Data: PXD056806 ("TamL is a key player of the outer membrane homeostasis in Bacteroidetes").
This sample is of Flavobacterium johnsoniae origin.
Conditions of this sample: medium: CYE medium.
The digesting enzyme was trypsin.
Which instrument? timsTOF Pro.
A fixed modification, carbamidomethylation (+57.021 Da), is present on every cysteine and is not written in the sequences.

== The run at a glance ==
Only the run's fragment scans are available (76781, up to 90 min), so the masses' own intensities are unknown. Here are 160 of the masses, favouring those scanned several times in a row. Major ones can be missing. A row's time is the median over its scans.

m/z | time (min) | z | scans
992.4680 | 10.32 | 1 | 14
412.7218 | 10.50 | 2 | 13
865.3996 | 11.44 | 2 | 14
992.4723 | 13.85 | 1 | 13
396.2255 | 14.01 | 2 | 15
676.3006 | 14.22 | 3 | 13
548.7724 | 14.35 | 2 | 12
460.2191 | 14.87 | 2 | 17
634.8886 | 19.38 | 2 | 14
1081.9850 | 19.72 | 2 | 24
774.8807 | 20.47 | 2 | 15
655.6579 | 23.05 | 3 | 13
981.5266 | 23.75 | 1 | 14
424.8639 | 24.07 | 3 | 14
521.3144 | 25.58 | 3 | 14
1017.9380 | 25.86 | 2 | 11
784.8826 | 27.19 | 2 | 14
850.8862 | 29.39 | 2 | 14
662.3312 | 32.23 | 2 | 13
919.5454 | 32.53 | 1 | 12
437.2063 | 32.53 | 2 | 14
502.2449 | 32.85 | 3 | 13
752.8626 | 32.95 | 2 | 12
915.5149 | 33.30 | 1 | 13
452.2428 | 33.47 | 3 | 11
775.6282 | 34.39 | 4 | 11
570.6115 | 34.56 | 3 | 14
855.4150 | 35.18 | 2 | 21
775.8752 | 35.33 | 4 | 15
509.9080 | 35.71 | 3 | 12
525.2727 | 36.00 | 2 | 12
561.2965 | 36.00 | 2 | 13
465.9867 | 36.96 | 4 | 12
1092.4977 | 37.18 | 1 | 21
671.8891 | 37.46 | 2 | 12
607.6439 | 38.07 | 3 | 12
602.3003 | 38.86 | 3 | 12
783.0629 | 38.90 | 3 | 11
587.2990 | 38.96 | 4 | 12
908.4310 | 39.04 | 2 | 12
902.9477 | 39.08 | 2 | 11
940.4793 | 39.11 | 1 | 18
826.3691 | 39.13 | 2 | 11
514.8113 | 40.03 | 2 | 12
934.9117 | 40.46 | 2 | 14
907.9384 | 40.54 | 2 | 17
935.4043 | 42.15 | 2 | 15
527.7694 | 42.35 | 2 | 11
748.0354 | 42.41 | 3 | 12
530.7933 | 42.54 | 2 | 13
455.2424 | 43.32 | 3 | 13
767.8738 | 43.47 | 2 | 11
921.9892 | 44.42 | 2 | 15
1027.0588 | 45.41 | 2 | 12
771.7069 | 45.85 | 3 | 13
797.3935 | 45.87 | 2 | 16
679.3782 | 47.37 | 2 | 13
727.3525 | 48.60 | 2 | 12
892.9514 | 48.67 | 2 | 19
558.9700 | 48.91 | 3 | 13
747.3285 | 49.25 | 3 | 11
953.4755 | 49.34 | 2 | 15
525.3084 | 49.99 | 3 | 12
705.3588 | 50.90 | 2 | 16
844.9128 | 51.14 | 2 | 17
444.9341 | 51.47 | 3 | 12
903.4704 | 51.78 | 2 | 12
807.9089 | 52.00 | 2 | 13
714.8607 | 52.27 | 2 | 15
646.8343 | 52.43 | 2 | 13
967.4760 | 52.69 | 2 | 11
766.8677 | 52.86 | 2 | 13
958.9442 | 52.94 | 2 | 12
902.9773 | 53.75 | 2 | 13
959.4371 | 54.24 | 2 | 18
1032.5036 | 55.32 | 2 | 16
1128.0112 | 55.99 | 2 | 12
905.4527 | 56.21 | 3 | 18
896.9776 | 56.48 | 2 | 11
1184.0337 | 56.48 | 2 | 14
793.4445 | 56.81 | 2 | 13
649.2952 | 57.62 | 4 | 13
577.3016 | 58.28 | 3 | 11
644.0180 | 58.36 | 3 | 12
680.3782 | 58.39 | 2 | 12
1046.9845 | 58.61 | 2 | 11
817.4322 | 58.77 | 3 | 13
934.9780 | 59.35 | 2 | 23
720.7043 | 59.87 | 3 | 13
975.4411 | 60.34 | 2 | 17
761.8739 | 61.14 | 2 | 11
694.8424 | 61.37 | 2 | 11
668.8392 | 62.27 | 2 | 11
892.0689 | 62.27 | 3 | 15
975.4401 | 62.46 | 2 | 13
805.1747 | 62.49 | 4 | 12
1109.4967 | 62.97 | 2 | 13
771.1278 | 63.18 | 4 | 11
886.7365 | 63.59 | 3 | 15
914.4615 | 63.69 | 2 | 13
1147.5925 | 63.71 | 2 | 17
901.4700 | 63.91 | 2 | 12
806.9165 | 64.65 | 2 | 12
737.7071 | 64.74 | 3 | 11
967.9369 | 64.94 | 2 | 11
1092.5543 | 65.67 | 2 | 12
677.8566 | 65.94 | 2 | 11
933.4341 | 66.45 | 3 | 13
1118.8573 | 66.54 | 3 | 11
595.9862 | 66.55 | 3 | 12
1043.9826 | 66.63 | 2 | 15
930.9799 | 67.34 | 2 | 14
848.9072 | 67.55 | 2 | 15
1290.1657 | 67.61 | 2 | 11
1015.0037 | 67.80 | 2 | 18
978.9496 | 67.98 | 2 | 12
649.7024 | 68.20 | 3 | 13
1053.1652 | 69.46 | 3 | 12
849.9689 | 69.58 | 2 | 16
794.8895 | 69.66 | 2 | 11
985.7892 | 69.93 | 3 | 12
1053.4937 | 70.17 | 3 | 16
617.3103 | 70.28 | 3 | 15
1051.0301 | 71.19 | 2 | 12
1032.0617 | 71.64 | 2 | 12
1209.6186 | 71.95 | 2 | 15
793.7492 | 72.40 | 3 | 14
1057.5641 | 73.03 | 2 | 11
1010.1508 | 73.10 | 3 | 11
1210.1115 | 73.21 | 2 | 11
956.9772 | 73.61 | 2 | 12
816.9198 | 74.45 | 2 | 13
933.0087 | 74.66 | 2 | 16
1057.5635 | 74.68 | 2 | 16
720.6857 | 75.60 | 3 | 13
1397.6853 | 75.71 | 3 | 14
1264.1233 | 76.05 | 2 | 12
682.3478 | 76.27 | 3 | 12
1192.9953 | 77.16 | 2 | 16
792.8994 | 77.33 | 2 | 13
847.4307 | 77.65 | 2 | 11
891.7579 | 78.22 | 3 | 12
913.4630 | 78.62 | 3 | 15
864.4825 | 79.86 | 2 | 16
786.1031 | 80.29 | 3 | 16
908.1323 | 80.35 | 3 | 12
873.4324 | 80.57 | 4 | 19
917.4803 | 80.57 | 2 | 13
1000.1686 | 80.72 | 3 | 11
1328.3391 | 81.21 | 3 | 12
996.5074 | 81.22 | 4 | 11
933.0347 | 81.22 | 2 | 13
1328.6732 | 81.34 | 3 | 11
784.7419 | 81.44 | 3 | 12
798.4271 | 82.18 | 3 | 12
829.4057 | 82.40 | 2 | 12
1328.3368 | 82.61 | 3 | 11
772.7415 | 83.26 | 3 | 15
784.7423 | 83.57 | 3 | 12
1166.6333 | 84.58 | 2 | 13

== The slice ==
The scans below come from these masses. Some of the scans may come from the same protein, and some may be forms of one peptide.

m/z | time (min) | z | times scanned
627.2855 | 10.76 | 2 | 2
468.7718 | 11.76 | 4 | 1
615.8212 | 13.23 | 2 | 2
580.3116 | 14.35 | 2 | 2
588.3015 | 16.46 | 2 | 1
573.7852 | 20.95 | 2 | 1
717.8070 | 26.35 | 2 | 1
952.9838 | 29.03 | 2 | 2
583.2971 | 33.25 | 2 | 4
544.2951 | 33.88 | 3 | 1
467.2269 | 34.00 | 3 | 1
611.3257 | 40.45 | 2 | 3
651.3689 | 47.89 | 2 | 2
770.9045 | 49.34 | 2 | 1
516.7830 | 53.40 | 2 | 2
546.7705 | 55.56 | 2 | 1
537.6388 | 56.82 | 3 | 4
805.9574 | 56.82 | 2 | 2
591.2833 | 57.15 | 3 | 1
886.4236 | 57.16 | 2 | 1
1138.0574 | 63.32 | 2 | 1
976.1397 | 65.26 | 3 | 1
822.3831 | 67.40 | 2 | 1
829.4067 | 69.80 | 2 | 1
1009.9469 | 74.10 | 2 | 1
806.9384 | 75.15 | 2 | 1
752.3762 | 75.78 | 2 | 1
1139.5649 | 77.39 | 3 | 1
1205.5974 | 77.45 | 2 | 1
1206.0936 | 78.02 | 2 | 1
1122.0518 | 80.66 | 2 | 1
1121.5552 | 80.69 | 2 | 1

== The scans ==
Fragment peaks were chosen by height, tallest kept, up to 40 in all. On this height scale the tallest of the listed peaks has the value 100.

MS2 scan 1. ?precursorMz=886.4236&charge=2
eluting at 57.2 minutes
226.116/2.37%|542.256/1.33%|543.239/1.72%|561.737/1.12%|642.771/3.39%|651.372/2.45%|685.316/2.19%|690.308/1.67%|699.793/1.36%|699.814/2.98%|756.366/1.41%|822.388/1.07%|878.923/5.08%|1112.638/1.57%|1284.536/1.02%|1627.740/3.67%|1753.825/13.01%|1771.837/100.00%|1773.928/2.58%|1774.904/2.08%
Fragment matches:
- 651.372: y(5)
- 822.388: y(13)^2
- 543.239: b(5)
- 1284.536: b(10)
- 642.771: b(10)^2
- 690.308: b(11)-18^2
- 1771.837: parent
Proposed peptide: QVEEGRDFCYLLDK
Match probability: 90%

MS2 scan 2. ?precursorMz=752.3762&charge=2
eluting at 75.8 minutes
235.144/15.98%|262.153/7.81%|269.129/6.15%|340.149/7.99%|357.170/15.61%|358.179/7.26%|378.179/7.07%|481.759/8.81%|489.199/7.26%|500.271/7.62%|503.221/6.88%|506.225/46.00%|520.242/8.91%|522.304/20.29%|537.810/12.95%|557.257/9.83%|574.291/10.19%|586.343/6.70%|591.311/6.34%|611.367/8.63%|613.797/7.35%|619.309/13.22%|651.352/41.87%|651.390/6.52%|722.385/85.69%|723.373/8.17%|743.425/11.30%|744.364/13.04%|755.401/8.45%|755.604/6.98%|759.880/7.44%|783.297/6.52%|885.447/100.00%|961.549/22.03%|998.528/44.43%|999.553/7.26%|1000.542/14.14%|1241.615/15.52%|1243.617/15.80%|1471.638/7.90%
Fragment matches:
- 262.153: y(2) +SR
- 522.304: y(4) +IF
- 651.352: y(5) +E
- 722.385: y(6) +A
- 885.447: y(7) +Y
- 998.528: y(8) +L
- 1241.615: y(10) +NE
- 506.225: b(4)
- 619.309: b(5) +L
- 489.199: b(4)-17
- 235.144: a(2)
- 591.311: a(5)
- 520.242: NELY internal
Proposed peptide: YVNELYAEIFSR
Match probability: 99%

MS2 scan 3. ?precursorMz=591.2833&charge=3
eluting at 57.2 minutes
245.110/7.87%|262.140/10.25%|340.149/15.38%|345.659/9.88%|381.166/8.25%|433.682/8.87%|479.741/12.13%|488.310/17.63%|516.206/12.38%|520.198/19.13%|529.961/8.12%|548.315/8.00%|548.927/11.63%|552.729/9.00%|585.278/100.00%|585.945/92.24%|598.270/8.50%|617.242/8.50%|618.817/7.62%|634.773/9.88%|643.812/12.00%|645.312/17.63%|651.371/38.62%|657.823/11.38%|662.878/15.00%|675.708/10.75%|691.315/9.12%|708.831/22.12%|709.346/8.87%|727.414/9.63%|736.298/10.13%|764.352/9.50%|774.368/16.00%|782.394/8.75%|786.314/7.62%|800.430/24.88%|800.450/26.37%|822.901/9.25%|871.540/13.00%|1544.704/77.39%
Fragment matches:
- 262.140: y(2) +DK
- 488.310: y(4) +LL
- 651.371: y(5) +Y
- 479.741: y(7)^2 +FC
- 643.812: y(10)^2 +GRD
- 1544.704: y(12) +EE
- 245.110: y(2)-17
- 764.352: y(12)-17^2
- 340.149: b(3)-17
- 552.729: b(9)-17^2
- 585.278: parent-18^3
Proposed peptide: QVEEGRDFCYLLDK
Match probability: 90%

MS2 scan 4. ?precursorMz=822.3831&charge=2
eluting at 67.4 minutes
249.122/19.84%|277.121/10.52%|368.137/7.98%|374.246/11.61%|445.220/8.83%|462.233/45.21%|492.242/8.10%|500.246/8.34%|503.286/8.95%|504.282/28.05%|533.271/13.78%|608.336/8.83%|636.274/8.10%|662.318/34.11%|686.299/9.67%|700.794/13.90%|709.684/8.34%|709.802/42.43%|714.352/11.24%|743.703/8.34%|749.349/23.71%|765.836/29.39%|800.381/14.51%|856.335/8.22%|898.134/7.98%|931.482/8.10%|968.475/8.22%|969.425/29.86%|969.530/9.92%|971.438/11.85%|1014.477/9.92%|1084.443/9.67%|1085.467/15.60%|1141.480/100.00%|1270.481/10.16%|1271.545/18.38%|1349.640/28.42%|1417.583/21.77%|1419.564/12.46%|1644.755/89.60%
Fragment matches:
- 462.233: y(3) +WEK
- 533.271: y(4) +A
- 662.318: y(5) +E
- 749.349: y(6) +S
- 969.425: y(8) +GY
- 1084.443: y(9) +D
- 1141.480: y(10) +G
- 1417.583: y(12) +FE
- 765.836: y(13)^2 +L
- 374.246: b(3) +ILF
- 503.286: b(4) +E
- 700.794: y(12)-17^2
- 714.352: b(7)-18
Proposed peptide: ILFEGDGYSEAWEK
Match probability: 99%

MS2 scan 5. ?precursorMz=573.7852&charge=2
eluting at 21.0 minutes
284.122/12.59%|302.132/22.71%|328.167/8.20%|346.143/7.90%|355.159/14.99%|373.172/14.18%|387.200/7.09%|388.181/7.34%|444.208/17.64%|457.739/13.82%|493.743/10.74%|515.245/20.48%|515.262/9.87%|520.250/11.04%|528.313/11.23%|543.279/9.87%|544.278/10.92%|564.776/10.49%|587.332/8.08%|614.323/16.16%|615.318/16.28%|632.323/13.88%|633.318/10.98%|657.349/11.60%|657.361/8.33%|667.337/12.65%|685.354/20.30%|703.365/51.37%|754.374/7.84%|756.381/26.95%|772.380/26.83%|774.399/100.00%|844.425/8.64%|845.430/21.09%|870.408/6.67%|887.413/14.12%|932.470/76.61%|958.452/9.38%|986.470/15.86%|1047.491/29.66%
Fragment matches:
- 632.323: y(6)
- 703.365: y(7) +A
- 774.399: y(8) +A
- 845.430: y(9) +A
- 932.470: y(10) +S
- 1047.491: y(11) +D
- 302.132: b(3) +VDS
- 373.172: b(4) +A
- 444.208: b(5) +A
- 515.245: b(6) +A
- 986.470: b(10)
- 493.743: b(10)^2
- 614.323: y(6)-18
- 685.354: y(7)-18
- 756.381: y(8)-18
- 457.739: y(10)-18^2
- 284.122: b(3)-18
- 355.159: b(4)-18
- 520.250: b(11)-18^2
- 564.776: parent-18^2
Proposed peptide: VDSAAAKVEDAA
Match probability: 95%

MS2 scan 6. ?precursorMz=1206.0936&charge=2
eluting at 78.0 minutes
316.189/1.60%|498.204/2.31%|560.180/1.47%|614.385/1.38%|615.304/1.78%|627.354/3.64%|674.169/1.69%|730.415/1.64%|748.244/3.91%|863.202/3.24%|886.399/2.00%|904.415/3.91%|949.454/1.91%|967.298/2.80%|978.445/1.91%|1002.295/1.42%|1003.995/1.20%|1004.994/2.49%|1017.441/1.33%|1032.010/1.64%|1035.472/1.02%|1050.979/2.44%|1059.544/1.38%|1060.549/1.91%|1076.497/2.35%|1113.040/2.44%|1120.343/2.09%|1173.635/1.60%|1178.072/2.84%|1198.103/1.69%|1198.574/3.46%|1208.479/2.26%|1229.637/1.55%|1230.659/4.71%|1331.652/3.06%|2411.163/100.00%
Fragment matches:
- 614.385: y(6)
- 1059.544: y(10)
- 1229.637: y(12) +GL
- 1113.040: y(21)^2
- 904.415: b(9)
- 886.399: b(9)-18
- 1017.441: b(10)-18
- 2411.163: parent
Proposed peptide: SVYGPQGTNMFGLSGWN[Deamidated]GTIVPK
Match probability: 85%

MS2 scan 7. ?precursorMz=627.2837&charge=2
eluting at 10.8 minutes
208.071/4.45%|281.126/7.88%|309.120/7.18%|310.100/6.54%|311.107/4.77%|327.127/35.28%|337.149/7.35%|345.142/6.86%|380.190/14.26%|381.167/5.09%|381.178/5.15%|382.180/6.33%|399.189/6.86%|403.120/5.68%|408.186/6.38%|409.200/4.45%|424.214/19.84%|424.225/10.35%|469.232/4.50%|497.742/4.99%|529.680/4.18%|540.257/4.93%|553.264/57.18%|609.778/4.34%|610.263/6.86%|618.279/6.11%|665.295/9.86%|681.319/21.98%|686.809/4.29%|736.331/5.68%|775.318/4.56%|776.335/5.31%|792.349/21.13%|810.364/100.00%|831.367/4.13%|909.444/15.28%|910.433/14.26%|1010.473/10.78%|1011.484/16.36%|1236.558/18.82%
Fragment matches:
- 424.214: y(3) +NYK
- 553.264: y(4) +E
- 681.319: y(5) +Q
- 810.364: y(6) +E
- 909.444: y(7) +V
- 1010.473: y(8) +T
- 345.142: b(3) +ENT
- 792.349: y(6)-18
- 327.127: b(3)-18
- 618.279: parent-18^2
Proposed peptide: ENTVEQENYK
Match probability: 99%

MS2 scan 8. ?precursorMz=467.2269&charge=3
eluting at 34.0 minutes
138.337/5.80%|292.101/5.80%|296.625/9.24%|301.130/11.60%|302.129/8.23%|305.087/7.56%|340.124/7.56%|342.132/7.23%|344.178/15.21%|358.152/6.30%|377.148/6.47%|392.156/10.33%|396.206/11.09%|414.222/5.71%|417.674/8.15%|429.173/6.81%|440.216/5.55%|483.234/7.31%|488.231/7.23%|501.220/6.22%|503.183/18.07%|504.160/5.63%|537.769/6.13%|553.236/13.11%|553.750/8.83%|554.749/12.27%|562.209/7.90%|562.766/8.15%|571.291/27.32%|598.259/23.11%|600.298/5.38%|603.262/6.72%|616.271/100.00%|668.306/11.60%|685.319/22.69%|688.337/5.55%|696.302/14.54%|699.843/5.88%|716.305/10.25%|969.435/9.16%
Fragment matches:
- 571.291: y(4)
- 685.319: y(5) +N
- 414.222: b(3) +LYH
- 616.271: b(5) +SD
- 553.750: b(9)^2
- 668.306: y(5)-17
- 969.435: y(8)-17
- 396.206: b(3)-18
- 483.234: b(4)-18
- 598.259: b(5)-18
- 301.130: YH internal
- 340.124: HSD internal
- 392.156: NYN internal
Proposed peptide: LYHSDVNYNFK
Match probability: 99%

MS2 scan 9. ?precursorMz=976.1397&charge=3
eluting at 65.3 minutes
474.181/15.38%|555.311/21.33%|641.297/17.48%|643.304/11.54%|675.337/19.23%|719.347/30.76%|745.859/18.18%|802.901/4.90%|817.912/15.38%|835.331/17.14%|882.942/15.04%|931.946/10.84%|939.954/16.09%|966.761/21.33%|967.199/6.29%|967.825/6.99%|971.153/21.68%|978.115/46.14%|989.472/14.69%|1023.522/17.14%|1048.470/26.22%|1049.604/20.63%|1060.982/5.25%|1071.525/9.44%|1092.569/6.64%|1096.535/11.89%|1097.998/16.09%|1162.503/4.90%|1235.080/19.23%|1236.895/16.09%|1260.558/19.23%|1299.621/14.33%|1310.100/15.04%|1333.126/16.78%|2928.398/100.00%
Fragment matches:
- 641.297: y(5)
- 1048.470: y(8) +PYF
- 1162.503: y(9) +N
- 745.859: y(12)^2 +TIN
- 1235.080: y(20)^2
- 1092.569: b(9)
- 675.337: b(11)^2 +QE
- 882.942: b(15)^2
- 939.954: b(16)^2 +N
- 1333.126: b(22)^2
- 1097.998: y(18)-17^2
Proposed peptide: IDTQEKYTIQESTINNPYFDYTSR
Match probability: 90%

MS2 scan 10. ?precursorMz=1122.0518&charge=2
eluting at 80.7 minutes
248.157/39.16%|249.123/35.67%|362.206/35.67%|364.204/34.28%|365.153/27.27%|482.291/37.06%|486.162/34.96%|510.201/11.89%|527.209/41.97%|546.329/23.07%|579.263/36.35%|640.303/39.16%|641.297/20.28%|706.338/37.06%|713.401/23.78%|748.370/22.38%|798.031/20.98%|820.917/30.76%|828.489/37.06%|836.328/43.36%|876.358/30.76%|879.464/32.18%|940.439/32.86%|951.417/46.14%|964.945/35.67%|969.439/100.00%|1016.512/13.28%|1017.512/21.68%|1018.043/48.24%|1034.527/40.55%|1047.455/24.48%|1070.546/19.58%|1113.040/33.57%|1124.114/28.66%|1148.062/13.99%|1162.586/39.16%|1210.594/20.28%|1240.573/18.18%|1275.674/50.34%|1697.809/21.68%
Fragment matches:
- 362.206: y(3) +NTK
- 546.329: y(5) +AI
- 1034.527: y(9)
- 1162.586: y(10) +Q
- 1275.674: y(11) +I
- 640.303: b(5)
- 1016.512: y(9)-18
- 951.417: b(8)-17
Proposed peptide: DFTYIDNVIQMN[Deamidated]ELAINTK
Match probability: 80%

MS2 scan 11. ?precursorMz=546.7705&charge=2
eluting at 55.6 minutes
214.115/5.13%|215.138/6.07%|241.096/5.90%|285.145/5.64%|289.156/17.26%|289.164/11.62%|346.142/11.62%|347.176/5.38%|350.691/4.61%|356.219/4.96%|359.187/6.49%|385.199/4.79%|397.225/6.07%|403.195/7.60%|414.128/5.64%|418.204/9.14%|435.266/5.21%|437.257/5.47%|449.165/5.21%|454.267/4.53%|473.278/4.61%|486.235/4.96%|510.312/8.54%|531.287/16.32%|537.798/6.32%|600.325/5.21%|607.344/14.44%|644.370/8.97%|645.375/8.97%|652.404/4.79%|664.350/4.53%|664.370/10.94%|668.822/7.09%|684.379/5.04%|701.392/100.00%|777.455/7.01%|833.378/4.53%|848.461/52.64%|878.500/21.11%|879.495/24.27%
Fragment matches:
- 289.164: y(2) +NR
- 418.204: y(3) +E
- 531.287: y(4) +I
- 644.370: y(5) +L
- 701.392: y(6) +G
- 848.461: y(7) +F
- 449.165: b(4)
- 356.219: LIE internal
Proposed peptide: DEFGLIENR
Match probability: 99%

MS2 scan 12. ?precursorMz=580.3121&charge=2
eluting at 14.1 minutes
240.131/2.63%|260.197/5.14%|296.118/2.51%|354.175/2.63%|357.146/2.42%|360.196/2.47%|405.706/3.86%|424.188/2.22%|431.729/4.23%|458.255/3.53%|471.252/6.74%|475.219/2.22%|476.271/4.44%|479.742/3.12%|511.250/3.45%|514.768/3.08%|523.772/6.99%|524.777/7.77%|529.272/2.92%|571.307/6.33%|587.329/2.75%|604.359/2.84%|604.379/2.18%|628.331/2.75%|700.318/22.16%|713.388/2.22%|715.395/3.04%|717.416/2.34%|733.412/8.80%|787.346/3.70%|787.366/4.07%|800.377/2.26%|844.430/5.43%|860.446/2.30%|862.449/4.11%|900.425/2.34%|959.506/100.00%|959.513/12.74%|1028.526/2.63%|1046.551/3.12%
Fragment matches:
- 260.197: y(2) +LK
- 476.271: y(4) +TD
- 604.359: y(5) +K
- 733.412: y(6) +E
- 862.449: y(7) +E
- 431.729: y(7)^2
- 959.506: y(8) +P
- 1046.551: y(9) +S
- 523.772: y(9)^2
- 900.425: b(8)
- 458.255: y(4)-18
- 715.395: y(6)-18
- 844.430: y(7)-18
- 471.252: y(8)-18^2
- 1028.526: y(9)-18
- 514.768: y(9)-18^2
- 571.307: parent-18^2
- 700.318: PEEKTD internal
Proposed peptide: LSPEEKTDLK
Match probability: 99%

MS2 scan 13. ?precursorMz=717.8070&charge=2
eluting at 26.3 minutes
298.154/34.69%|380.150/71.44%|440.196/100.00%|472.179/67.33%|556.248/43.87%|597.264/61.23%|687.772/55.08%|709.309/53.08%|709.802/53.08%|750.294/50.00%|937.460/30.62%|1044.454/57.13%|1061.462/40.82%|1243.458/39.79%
Fragment matches:
- 556.248: y(4)
- 1061.462: y(8)
- 1044.454: y(8)-17
- 1243.458: b(11)-17
Proposed peptide: ANGMDYLNDEHR
Match probability: 60%

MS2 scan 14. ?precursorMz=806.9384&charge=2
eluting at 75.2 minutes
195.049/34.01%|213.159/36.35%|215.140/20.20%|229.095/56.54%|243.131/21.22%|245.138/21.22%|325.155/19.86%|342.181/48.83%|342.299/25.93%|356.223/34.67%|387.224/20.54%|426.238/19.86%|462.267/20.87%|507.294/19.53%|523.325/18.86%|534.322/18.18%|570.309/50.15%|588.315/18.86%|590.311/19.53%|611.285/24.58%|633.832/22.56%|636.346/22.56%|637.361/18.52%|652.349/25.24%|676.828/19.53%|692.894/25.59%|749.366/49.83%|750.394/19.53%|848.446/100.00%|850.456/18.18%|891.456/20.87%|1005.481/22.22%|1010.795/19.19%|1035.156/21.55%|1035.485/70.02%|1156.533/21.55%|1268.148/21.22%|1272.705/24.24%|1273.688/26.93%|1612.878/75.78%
Fragment matches:
- 749.366: y(6)
- 848.446: y(7) +V
- 636.346: y(11)^2
- 692.894: y(12)^2 +L
- 229.095: b(2) +NN
- 342.181: b(3) +L
- 652.349: b(6) +PVN
- 325.155: b(3)-17
- 1273.688: b(12)-18
- 523.325: PVNIV internal
Proposed peptide: NNLPVNIVGCPIFR
Match probability: 90%

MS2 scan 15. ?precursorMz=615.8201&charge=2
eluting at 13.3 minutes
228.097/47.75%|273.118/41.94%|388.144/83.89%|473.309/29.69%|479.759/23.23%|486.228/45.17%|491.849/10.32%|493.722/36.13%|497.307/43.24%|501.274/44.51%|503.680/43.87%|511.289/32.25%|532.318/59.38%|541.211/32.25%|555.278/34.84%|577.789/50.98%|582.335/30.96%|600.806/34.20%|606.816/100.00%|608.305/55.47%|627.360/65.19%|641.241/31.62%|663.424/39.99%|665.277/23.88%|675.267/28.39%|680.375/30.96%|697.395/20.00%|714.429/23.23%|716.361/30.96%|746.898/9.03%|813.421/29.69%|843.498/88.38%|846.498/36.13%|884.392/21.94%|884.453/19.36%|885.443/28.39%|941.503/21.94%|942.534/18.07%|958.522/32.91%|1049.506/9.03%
Fragment matches:
- 843.498: y(8)
- 958.522: y(9) +D
- 479.759: y(9)^2
- 273.118: b(3) +SNA
- 388.144: b(4) +D
- 813.421: b(8)
- 884.453: b(9) +A
- 941.503: y(9)-17
- 606.816: parent-18^2
- 497.307: PSKIA internal
Proposed peptide: SNADPSKIAEAK
Match probability: 90%

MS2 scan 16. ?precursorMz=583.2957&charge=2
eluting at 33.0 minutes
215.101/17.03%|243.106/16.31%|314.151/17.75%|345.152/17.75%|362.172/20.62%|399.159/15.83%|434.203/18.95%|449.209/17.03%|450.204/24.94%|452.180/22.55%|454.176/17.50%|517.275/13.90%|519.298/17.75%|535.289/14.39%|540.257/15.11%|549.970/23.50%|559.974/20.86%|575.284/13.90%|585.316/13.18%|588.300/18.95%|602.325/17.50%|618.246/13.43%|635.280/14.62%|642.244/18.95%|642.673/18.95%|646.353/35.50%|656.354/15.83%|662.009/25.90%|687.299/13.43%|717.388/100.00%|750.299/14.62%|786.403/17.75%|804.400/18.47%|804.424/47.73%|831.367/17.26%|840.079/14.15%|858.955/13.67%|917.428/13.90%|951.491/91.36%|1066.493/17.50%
Fragment matches:
- 646.353: y(6)
- 717.388: y(7) +A
- 804.424: y(8) +S
- 951.491: y(9) +F
- 215.101: b(2) +VD
- 362.172: b(3) +F
- 449.209: b(4) +S
- 786.403: y(8)-18
- 831.367: b(8)-18
- 434.203: FSAQ internal
Proposed peptide: VDFSAQNSIGK
Match probability: 90%

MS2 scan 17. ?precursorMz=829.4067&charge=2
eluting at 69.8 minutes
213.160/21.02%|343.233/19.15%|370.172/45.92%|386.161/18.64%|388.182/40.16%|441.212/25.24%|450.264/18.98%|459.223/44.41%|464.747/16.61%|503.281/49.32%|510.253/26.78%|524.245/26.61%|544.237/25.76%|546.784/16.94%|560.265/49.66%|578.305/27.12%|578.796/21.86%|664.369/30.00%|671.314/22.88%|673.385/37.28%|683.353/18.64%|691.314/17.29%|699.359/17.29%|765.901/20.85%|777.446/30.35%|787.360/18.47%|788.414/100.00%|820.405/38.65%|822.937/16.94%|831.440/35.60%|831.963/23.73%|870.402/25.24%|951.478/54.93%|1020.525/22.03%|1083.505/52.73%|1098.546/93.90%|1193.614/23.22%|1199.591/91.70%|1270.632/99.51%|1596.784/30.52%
Fragment matches:
- 503.281: y(4)
- 673.385: y(6) +GL
- 788.414: y(7) +D
- 951.478: y(8) +Y
- 1098.546: y(9) +F
- 1199.591: y(10) +T
- 1270.632: y(11) +A
- 388.182: b(4)
- 459.223: b(5) +A
- 560.265: b(6) +T
- 870.402: b(8) +FY
- 370.172: b(4)-18
- 441.212: b(5)-18
- 820.405: parent-18^2
Proposed peptide: NTTAATFYDGLENLK
Match probability: 99%

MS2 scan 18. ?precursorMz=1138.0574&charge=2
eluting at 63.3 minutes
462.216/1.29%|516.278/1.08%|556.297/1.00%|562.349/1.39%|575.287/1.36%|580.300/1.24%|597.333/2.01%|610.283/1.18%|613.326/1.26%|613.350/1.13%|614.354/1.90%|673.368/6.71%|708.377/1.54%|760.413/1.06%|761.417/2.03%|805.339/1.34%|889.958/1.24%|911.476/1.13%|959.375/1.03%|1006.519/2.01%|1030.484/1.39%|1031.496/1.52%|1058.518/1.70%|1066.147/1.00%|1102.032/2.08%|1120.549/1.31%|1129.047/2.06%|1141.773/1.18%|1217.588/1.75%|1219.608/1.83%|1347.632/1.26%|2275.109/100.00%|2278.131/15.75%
Fragment matches:
- 613.350: y(6)
- 760.413: y(7) +F
- 1120.549: y(11)
- 1217.588: y(12) +P
- 673.368: b(7)
- 1058.518: b(10) +QQE
- 556.297: b(6)-18
- 911.476: b(9)-18
- 1129.047: parent-18^2
- 2275.109: parent
Proposed peptide: FGGAQLVQQEPDASSFPNGGIR
Match probability: 60%

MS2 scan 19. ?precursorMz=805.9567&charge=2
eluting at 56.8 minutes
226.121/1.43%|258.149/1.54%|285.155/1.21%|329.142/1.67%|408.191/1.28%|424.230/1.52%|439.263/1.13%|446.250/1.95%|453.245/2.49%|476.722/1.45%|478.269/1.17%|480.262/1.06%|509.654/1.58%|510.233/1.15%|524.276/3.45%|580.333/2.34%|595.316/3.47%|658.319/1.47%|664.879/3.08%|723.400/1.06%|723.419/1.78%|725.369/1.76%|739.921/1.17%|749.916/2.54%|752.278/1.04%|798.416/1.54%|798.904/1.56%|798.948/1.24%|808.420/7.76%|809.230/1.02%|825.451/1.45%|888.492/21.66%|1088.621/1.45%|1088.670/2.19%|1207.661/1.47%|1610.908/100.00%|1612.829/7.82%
Fragment matches:
- 888.492: y(7)
- 285.155: b(3) +LGN
- 453.245: b(5) +PA
- 524.276: b(6) +A
- 595.316: b(7) +A
- 723.419: b(8) +K
- 1610.908: parent
Proposed peptide: LGNPAAAKPFIDQIR
Match probability: 90%

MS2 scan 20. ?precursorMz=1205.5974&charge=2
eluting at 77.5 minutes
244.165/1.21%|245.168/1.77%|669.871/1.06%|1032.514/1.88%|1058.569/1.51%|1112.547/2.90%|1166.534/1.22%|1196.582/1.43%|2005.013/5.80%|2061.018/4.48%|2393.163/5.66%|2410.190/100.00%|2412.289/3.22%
Fragment matches:
- 244.165: y(2) +PK
- 1058.569: y(10)
- 2061.018: y(20)
- 1112.547: y(21)^2 +Y
- 1196.582: parent-18^2
- 2410.190: parent
Proposed peptide: SVYGPQGTNMFGLSGWNGTIVPK
Match probability: 60%

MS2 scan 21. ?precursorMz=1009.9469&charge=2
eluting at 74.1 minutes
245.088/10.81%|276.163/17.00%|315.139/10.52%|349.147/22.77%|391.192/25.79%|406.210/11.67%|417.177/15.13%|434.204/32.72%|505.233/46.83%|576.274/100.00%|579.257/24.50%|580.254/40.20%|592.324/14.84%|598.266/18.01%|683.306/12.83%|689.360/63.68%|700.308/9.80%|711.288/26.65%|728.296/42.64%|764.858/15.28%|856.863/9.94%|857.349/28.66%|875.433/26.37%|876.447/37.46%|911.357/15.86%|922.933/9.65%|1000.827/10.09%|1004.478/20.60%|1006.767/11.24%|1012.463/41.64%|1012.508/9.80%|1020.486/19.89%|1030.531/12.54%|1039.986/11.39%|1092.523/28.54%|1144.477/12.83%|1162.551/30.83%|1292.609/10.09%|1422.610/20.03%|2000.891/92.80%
Fragment matches:
- 276.163: y(2) +TR
- 391.192: y(3) +D
- 505.233: y(4) +N
- 576.274: y(5) +A
- 689.360: y(6) +I
- 875.433: y(7) +W
- 1004.478: y(8) +E
- 1162.551: y(10) +AS
- 1422.610: y(12) +ME
- 434.204: b(4)
- 728.296: b(6) +YM
- 857.349: b(7) +E
- 1144.477: b(10) +ASE
- 315.139: b(3)-18
- 417.177: b(4)-17
- 579.257: b(5)-18
- 711.288: b(6)-17
- 911.357: b(8)-17
- 406.210: a(4)
- 700.308: a(6)
Proposed peptide: ANFTYMEASEWIANDTR
Match probability: 99%

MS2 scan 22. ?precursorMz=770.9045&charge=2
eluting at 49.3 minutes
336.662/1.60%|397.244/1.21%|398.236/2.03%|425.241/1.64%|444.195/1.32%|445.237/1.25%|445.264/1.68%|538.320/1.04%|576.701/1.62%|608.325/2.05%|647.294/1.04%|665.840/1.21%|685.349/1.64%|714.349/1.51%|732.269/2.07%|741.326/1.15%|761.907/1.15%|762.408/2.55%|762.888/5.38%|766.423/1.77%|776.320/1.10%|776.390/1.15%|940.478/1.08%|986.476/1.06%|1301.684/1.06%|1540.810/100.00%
Fragment matches:
- 445.264: y(3) +RNR
- 608.325: y(10)^2
- 665.840: y(11)^2 +D
- 425.241: b(4)
- 538.320: b(5) +L
- 766.423: b(7) +LD
- 986.476: y(8)-17
- 397.244: a(4)
- 761.907: parent-18^2
- 1540.810: parent
Proposed peptide: IPDVLLDNTDRNR
Match probability: 90%

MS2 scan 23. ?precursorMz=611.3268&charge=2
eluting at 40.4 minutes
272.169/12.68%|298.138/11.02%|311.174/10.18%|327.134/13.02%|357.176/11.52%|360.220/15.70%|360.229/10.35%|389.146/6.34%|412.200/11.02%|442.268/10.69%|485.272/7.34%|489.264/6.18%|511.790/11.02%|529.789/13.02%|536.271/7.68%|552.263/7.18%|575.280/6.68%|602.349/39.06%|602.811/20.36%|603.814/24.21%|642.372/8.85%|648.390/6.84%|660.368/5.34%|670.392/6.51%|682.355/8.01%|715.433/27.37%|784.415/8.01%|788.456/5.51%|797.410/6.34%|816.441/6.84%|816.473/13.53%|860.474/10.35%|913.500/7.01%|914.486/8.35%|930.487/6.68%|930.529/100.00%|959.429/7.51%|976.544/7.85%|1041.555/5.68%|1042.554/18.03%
Fragment matches:
- 360.220: y(3) +NVK
- 489.264: y(4) +E
- 602.349: y(5) +I
- 715.433: y(6) +L
- 816.473: y(7) +T
- 930.529: y(8) +N
- 529.789: y(9)^2 +Q
- 913.500: y(8)-17
- 1041.555: y(9)-17
- 389.146: b(3)-17
- 959.429: b(8)-17
- 602.811: parent-17^2
- 357.176: IEN internal
Proposed peptide: YQNTLIENVK
Match probability: 99%

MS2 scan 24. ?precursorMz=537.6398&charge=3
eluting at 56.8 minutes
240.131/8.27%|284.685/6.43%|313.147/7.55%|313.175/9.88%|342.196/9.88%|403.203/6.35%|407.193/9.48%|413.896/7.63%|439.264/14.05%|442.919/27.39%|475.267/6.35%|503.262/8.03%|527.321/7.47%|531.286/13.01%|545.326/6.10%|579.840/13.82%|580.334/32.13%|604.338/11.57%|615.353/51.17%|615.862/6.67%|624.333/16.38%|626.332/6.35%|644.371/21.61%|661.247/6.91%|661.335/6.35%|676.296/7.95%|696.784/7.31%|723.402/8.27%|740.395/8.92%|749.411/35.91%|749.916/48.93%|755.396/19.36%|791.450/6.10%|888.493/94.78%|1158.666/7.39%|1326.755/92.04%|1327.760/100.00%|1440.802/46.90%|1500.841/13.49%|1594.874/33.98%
Fragment matches:
- 531.286: y(4)
- 644.371: y(5) +I
- 791.450: y(6) +F
- 888.493: y(7) +P
- 1158.666: y(10) +AAK
- 579.840: y(10)^2
- 615.353: y(11)^2 +A
- 1326.755: y(12) +P
- 442.919: y(12)^3
- 1440.802: y(13) +N
- 749.411: y(14)^2 +G
- 723.402: b(8)
- 740.395: y(14)-18^2
- 475.267: b(10)-18^2
- 439.264: PAAAK internal
- 749.916: y(14)^2 M+1
- 1327.760: y(12) M+1
Proposed peptide: LGNPAAAKPFIDQIR
Match probability: 99%

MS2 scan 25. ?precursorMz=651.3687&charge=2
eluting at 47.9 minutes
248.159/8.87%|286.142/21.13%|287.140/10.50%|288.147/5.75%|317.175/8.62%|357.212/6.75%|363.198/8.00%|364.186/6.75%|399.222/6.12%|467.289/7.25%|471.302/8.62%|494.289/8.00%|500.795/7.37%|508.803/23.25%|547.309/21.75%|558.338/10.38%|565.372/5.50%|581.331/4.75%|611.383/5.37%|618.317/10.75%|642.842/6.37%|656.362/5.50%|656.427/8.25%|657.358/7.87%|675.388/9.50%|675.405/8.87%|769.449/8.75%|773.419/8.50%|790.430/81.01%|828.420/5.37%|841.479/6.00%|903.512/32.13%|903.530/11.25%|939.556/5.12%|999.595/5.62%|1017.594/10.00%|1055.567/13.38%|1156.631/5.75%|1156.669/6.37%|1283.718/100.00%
Fragment matches:
- 248.159: y(2) +TK
- 547.309: y(5) +IAD
- 675.405: y(6) +K
- 790.430: y(7) +D
- 903.512: y(8) +I
- 508.803: y(9)^2 +L
- 558.338: y(10)^2 +V
- 286.142: b(3) +EGV
- 399.222: b(4) +L
- 939.556: b(9)
- 494.289: b(5)-18
- 357.212: IDK internal
Proposed peptide: EGVLIDKIADTK
Match probability: 99%

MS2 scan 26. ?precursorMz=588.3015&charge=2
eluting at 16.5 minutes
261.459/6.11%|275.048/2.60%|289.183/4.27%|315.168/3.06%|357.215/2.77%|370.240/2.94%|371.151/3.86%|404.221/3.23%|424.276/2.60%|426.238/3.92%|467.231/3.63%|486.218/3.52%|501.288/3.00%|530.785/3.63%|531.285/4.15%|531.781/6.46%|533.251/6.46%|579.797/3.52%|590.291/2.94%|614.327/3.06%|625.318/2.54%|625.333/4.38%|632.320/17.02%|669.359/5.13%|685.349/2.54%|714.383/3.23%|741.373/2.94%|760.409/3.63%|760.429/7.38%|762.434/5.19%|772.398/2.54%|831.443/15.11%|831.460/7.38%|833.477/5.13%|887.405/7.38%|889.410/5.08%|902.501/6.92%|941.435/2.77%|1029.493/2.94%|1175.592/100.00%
Fragment matches:
- 289.183: y(3) +AAK
- 404.221: y(4) +D
- 533.251: y(5) +E
- 632.320: y(6) +V
- 760.429: y(7) +K
- 831.460: y(8) +A
- 902.501: y(9) +A
- 530.785: y(11)^2 +SA
- 772.398: b(8)
- 887.405: b(9) +D
- 1029.493: b(11) +AA
- 614.327: y(6)-18
- 625.333: b(7)-18
- 941.435: b(10)-17
- 579.797: parent-17^2
- 1175.592: parent
- 357.215: KVE internal
- 531.285: y(11)^2 M+1
Proposed peptide: DSAAAKVEDAAK
Match probability: 99%

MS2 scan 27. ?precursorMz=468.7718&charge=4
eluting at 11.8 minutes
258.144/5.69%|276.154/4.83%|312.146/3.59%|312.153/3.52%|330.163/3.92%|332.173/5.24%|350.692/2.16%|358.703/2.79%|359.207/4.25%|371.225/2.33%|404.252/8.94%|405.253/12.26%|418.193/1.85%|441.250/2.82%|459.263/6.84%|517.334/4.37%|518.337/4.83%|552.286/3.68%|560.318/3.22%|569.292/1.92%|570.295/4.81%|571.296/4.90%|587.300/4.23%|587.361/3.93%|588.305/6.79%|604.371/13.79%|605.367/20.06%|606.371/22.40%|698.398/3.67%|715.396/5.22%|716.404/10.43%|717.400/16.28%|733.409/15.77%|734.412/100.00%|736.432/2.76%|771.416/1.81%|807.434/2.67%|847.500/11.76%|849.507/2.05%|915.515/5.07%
Fragment matches:
- 276.154: y(2) +EK
- 404.252: y(3) +K
- 604.371: y(5) +LS
- 258.144: y(2)-18
- 715.396: y(7)-17
- 716.404: y(7)-17 M+1
Proposed peptide: LFLENPVLGVGAGLSKEK isolated at M+1
Match probability: 30%

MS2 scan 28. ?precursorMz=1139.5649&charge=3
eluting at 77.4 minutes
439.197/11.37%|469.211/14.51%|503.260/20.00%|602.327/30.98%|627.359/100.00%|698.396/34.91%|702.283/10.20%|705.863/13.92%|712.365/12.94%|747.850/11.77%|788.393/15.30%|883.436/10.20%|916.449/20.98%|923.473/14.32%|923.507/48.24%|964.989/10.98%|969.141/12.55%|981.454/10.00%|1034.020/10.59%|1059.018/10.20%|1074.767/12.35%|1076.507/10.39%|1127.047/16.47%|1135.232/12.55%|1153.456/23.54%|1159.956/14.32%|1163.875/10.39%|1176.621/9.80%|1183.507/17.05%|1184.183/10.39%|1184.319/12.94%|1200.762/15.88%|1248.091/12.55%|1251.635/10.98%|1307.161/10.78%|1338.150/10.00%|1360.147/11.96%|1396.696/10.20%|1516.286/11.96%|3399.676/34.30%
Fragment matches:
- 627.359: y(6)
- 698.396: y(7) +A
- 923.507: y(10) +PGA
- 712.365: y(15)^2
- 503.260: b(4)
- 602.327: b(5) +V
- 788.393: b(7) +GE
- 916.449: b(8) +Q
Proposed peptide: NQFLVGEQPGGFNYTLEVASLDNPGAAPQAGVR
Match probability: 90%

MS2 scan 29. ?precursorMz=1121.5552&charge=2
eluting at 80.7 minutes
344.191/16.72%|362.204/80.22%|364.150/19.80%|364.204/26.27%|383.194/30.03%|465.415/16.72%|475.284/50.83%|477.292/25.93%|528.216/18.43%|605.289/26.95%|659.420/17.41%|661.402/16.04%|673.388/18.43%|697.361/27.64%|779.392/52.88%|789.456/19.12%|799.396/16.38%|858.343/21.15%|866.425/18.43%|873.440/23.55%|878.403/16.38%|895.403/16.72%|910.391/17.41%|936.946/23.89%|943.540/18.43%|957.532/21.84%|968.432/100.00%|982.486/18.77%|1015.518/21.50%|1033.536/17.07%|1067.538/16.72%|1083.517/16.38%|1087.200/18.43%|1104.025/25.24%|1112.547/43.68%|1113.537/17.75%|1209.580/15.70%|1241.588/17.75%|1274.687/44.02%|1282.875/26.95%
Fragment matches:
- 362.204: y(3) +NTK
- 475.284: y(4) +I
- 659.420: y(6) +LA
- 1033.536: y(9) +MNE
- 1274.687: y(11) +IQ
- 364.150: b(3) +DFT
- 968.432: b(8)
- 1209.580: b(10) +IQ
- 344.191: y(3)-18
- 1015.518: y(9)-18
- 1112.547: parent-18^2
Proposed peptide: DFTYIDNVIQMNELAINTK
Match probability: 90%

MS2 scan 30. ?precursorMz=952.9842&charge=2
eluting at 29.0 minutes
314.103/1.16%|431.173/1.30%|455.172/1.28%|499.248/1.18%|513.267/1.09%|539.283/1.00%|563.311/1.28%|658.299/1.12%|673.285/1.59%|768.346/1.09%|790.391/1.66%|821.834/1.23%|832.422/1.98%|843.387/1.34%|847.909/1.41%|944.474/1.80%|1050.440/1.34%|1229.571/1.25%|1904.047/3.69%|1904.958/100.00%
Fragment matches:
- 563.311: y(5)
- 658.299: b(6)
- 1229.571: b(12)
- 768.346: b(7)-18
- 944.474: parent-17^2
- 1904.958: parent
Proposed peptide: VLDSENQSEGGILSSNKK
Match probability: 60%

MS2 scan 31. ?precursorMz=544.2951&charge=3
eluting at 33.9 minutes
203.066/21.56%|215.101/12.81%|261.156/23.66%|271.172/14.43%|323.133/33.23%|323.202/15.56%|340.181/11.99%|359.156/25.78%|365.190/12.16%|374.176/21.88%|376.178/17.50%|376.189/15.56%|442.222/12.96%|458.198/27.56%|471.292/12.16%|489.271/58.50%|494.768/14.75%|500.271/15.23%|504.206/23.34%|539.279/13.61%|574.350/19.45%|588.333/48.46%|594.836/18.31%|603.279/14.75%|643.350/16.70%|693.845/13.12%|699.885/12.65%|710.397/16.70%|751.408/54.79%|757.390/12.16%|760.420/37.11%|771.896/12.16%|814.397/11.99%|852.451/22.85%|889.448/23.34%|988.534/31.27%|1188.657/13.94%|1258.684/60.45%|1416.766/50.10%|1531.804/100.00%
Against scan 5, the neutral mass is about 484.31 Da heavier. Shifted by that mass: scan 5's y(8) to 1258.684 (y(12) here), y(10) to 1416.766 (y(14) here), y(11) to 1531.804 (y(15) here).
Fragment matches:
- 574.350: y(5)
- 323.202: y(6)^2 +A
- 760.420: y(7) +D
- 889.448: y(8) +E
- 988.534: y(9) +V
- 494.768: y(9)^2
- 1258.684: y(12) +AAK
- 1416.766: y(14) +SA
- 1531.804: y(15) +D
- 215.101: b(2) +VD
- 643.350: b(7)
- 699.885: y(14)-18^2
- 757.390: y(15)-18^2
- 203.066: DS internal
Proposed peptide: VDSAAAKVEDAAKEVK
Match probability: 99%

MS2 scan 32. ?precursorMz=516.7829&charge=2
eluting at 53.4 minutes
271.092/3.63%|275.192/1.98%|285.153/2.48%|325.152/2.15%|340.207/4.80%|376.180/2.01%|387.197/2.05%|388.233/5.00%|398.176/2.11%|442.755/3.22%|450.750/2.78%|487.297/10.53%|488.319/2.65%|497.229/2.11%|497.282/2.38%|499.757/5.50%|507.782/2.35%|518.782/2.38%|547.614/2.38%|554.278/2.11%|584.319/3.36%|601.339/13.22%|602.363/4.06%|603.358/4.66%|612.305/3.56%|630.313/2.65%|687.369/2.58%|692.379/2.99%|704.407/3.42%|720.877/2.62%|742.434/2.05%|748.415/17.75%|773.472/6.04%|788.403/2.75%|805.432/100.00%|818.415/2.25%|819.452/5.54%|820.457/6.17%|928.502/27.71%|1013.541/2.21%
Fragment matches:
- 388.233: y(3) +NVR
- 487.297: y(4) +V
- 601.339: y(5) +N
- 748.415: y(6) +F
- 805.432: y(7) +G
- 285.153: b(3) +NLG
- 584.319: y(5)-17
- 788.403: y(7)-17
- 507.782: parent-18^2
Proposed peptide: NLGFNVNVR
Match probability: 99%

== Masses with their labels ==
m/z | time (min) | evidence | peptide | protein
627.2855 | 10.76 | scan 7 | ENTVEQENYK | DUF3857 domain-containing protein (A5FJM6)
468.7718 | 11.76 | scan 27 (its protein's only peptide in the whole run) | LFLENPVLGVGAGLSKEK isolated at M+1 (only a guess) | O-antigen ligase-related domain-containing protein (A5FN97), if the peptide is right (rests on one peptide)
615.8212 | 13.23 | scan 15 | SNADPSKIAEAK | RagB/SusD domain protein (A5FKM3)
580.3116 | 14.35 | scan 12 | LSPEEKTDLK | Glutamine synthetase, catalytic region (A5FHE2)
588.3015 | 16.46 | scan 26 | DSAAAKVEDAAK | Lipoprotein (A0A1J7BT76)
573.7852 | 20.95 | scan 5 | VDSAAAKVEDAA | Lipoprotein (A0A1J7BT76)
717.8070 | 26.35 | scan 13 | ANGMDYLNDEHR (uncertain) | Uncharacterized protein (A0A1M5KUZ5), if the peptide is right
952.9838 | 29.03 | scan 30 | VLDSENQSEGGILSSNKK (uncertain) | DUF3857 domain-containing protein (A5FJM6), if the peptide is right
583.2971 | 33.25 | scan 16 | VDFSAQNSIGK | DUF3857 domain-containing protein (A5FJM6)
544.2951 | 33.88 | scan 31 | VDSAAAKVEDAAKEVK | Lipoprotein (A0A1J7BT76)
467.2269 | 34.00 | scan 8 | LYHSDVNYNFK | TonB-dependent receptor (A5FLQ6)
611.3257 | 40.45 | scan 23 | YQNTLIENVK | Glutamine synthetase, catalytic region (A5FHE2)
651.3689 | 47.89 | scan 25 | EGVLIDKIADTK | DUF3857 domain-containing protein (A5FJM6)
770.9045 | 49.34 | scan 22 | IPDVLLDNTDRNR | Glutamine synthetase, catalytic region (A5FHE2)
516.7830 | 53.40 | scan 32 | NLGFNVNVR | TonB-dependent receptor (A5FLQ6)
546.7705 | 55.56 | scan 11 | DEFGLIENR | DUF3857 domain-containing protein (A5FJM6)
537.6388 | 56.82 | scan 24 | LGNPAAAKPFIDQIR | RagB/SusD domain protein (A5FKM3)
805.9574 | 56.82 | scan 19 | LGNPAAAKPFIDQIR | RagB/SusD domain protein (A5FKM3)
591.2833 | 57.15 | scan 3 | QVEEGRDFCYLLDK | DUF3857 domain-containing protein (A5FJM6)
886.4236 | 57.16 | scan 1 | QVEEGRDFCYLLDK | DUF3857 domain-containing protein (A5FJM6)
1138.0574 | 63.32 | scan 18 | FGGAQLVQQEPDASSFPNGGIR (uncertain) | Glutamine synthetase, catalytic region (A5FHE2), if the peptide is right
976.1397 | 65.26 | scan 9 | IDTQEKYTIQESTINNPYFDYTSR | DUF3857 domain-containing protein (A5FJM6)
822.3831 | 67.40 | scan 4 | ILFEGDGYSEAWEK | Glutamine synthetase, catalytic region (A5FHE2)
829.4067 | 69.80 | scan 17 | NTTAATFYDGLENLK | TonB-dependent receptor (A5FLQ6)
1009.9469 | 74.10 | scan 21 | ANFTYMEASEWIANDTR | TonB-dependent receptor (A5FLQ6)
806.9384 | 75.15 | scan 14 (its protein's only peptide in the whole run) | NNLPVNIVGCPIFR | panC (rests on one peptide)
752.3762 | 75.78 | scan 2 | YVNELYAEIFSR | NAD-dependent epimerase/dehydratase (A5FN21)
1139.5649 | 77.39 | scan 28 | NQFLVGEQPGGFNYTLEVASLDNPGAAPQAGVR | RagB/SusD domain protein (A5FKM3)
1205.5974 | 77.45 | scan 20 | SVYGPQGTNMFGLSGWNGTIVPK (uncertain) | RagB/SusD domain protein (A5FKM3), if the peptide is right
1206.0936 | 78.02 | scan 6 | SVYGPQGTNMFGLSGWN[Deamidated]GTIVPK | RagB/SusD domain protein (A5FKM3)
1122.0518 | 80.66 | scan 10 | DFTYIDNVIQMN[Deamidated]ELAINTK (uncertain) | NAD-dependent epimerase/dehydratase (A5FN21), if the peptide is right
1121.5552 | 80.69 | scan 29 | DFTYIDNVIQMNELAINTK | NAD-dependent epimerase/dehydratase (A5FN21)

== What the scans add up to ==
- Scans 1, 3, 7, 9, 11, 16 and 25: 6 peptides of DUF3857 domain-containing protein (Fjoh_1568, A5FJM6). These scans cover residues 2-11, 40-53, 104-115, 398-406, 440-450 and 584-607 of its 673 residues. Scan 30 may belong here too.
- Scans 2 and 29: 2 peptides of NAD-dependent epimerase/dehydratase (Fjoh_0359, A5FN21). These scans cover residues 155-166 and 219-237 of its 327 residues. Scan 10 may belong here too.
- Scans 4, 12, 22 and 23: 4 peptides of Glutamine synthetase, catalytic region (Fjoh_2345, A5FHE2). These scans cover residues 432-441, 448-460, 533-546 and 623-632 of its 729 residues. Scan 18 may belong here too.
- Scans 5, 26 and 31: 3 peptides of Lipoprotein (BKM63_09630, A0A1J7BT76). These scans cover residues 58-73 of its 74 residues.
- Scans 6, 15, 19, 24 and 28: 4 peptides of RagB/SusD domain protein (Fjoh_1212, A5FKM3). These scans cover residues 139-150, 305-327, 341-373 and 411-425 of its 502 residues. Scan 20 may belong here too.
- Scans 8, 17, 21 and 32: 4 peptides of TonB-dependent receptor (Fjoh_0821, A5FLQ6). These scans cover residues 130-144, 274-290, 515-525 and 851-859 of its 929 residues.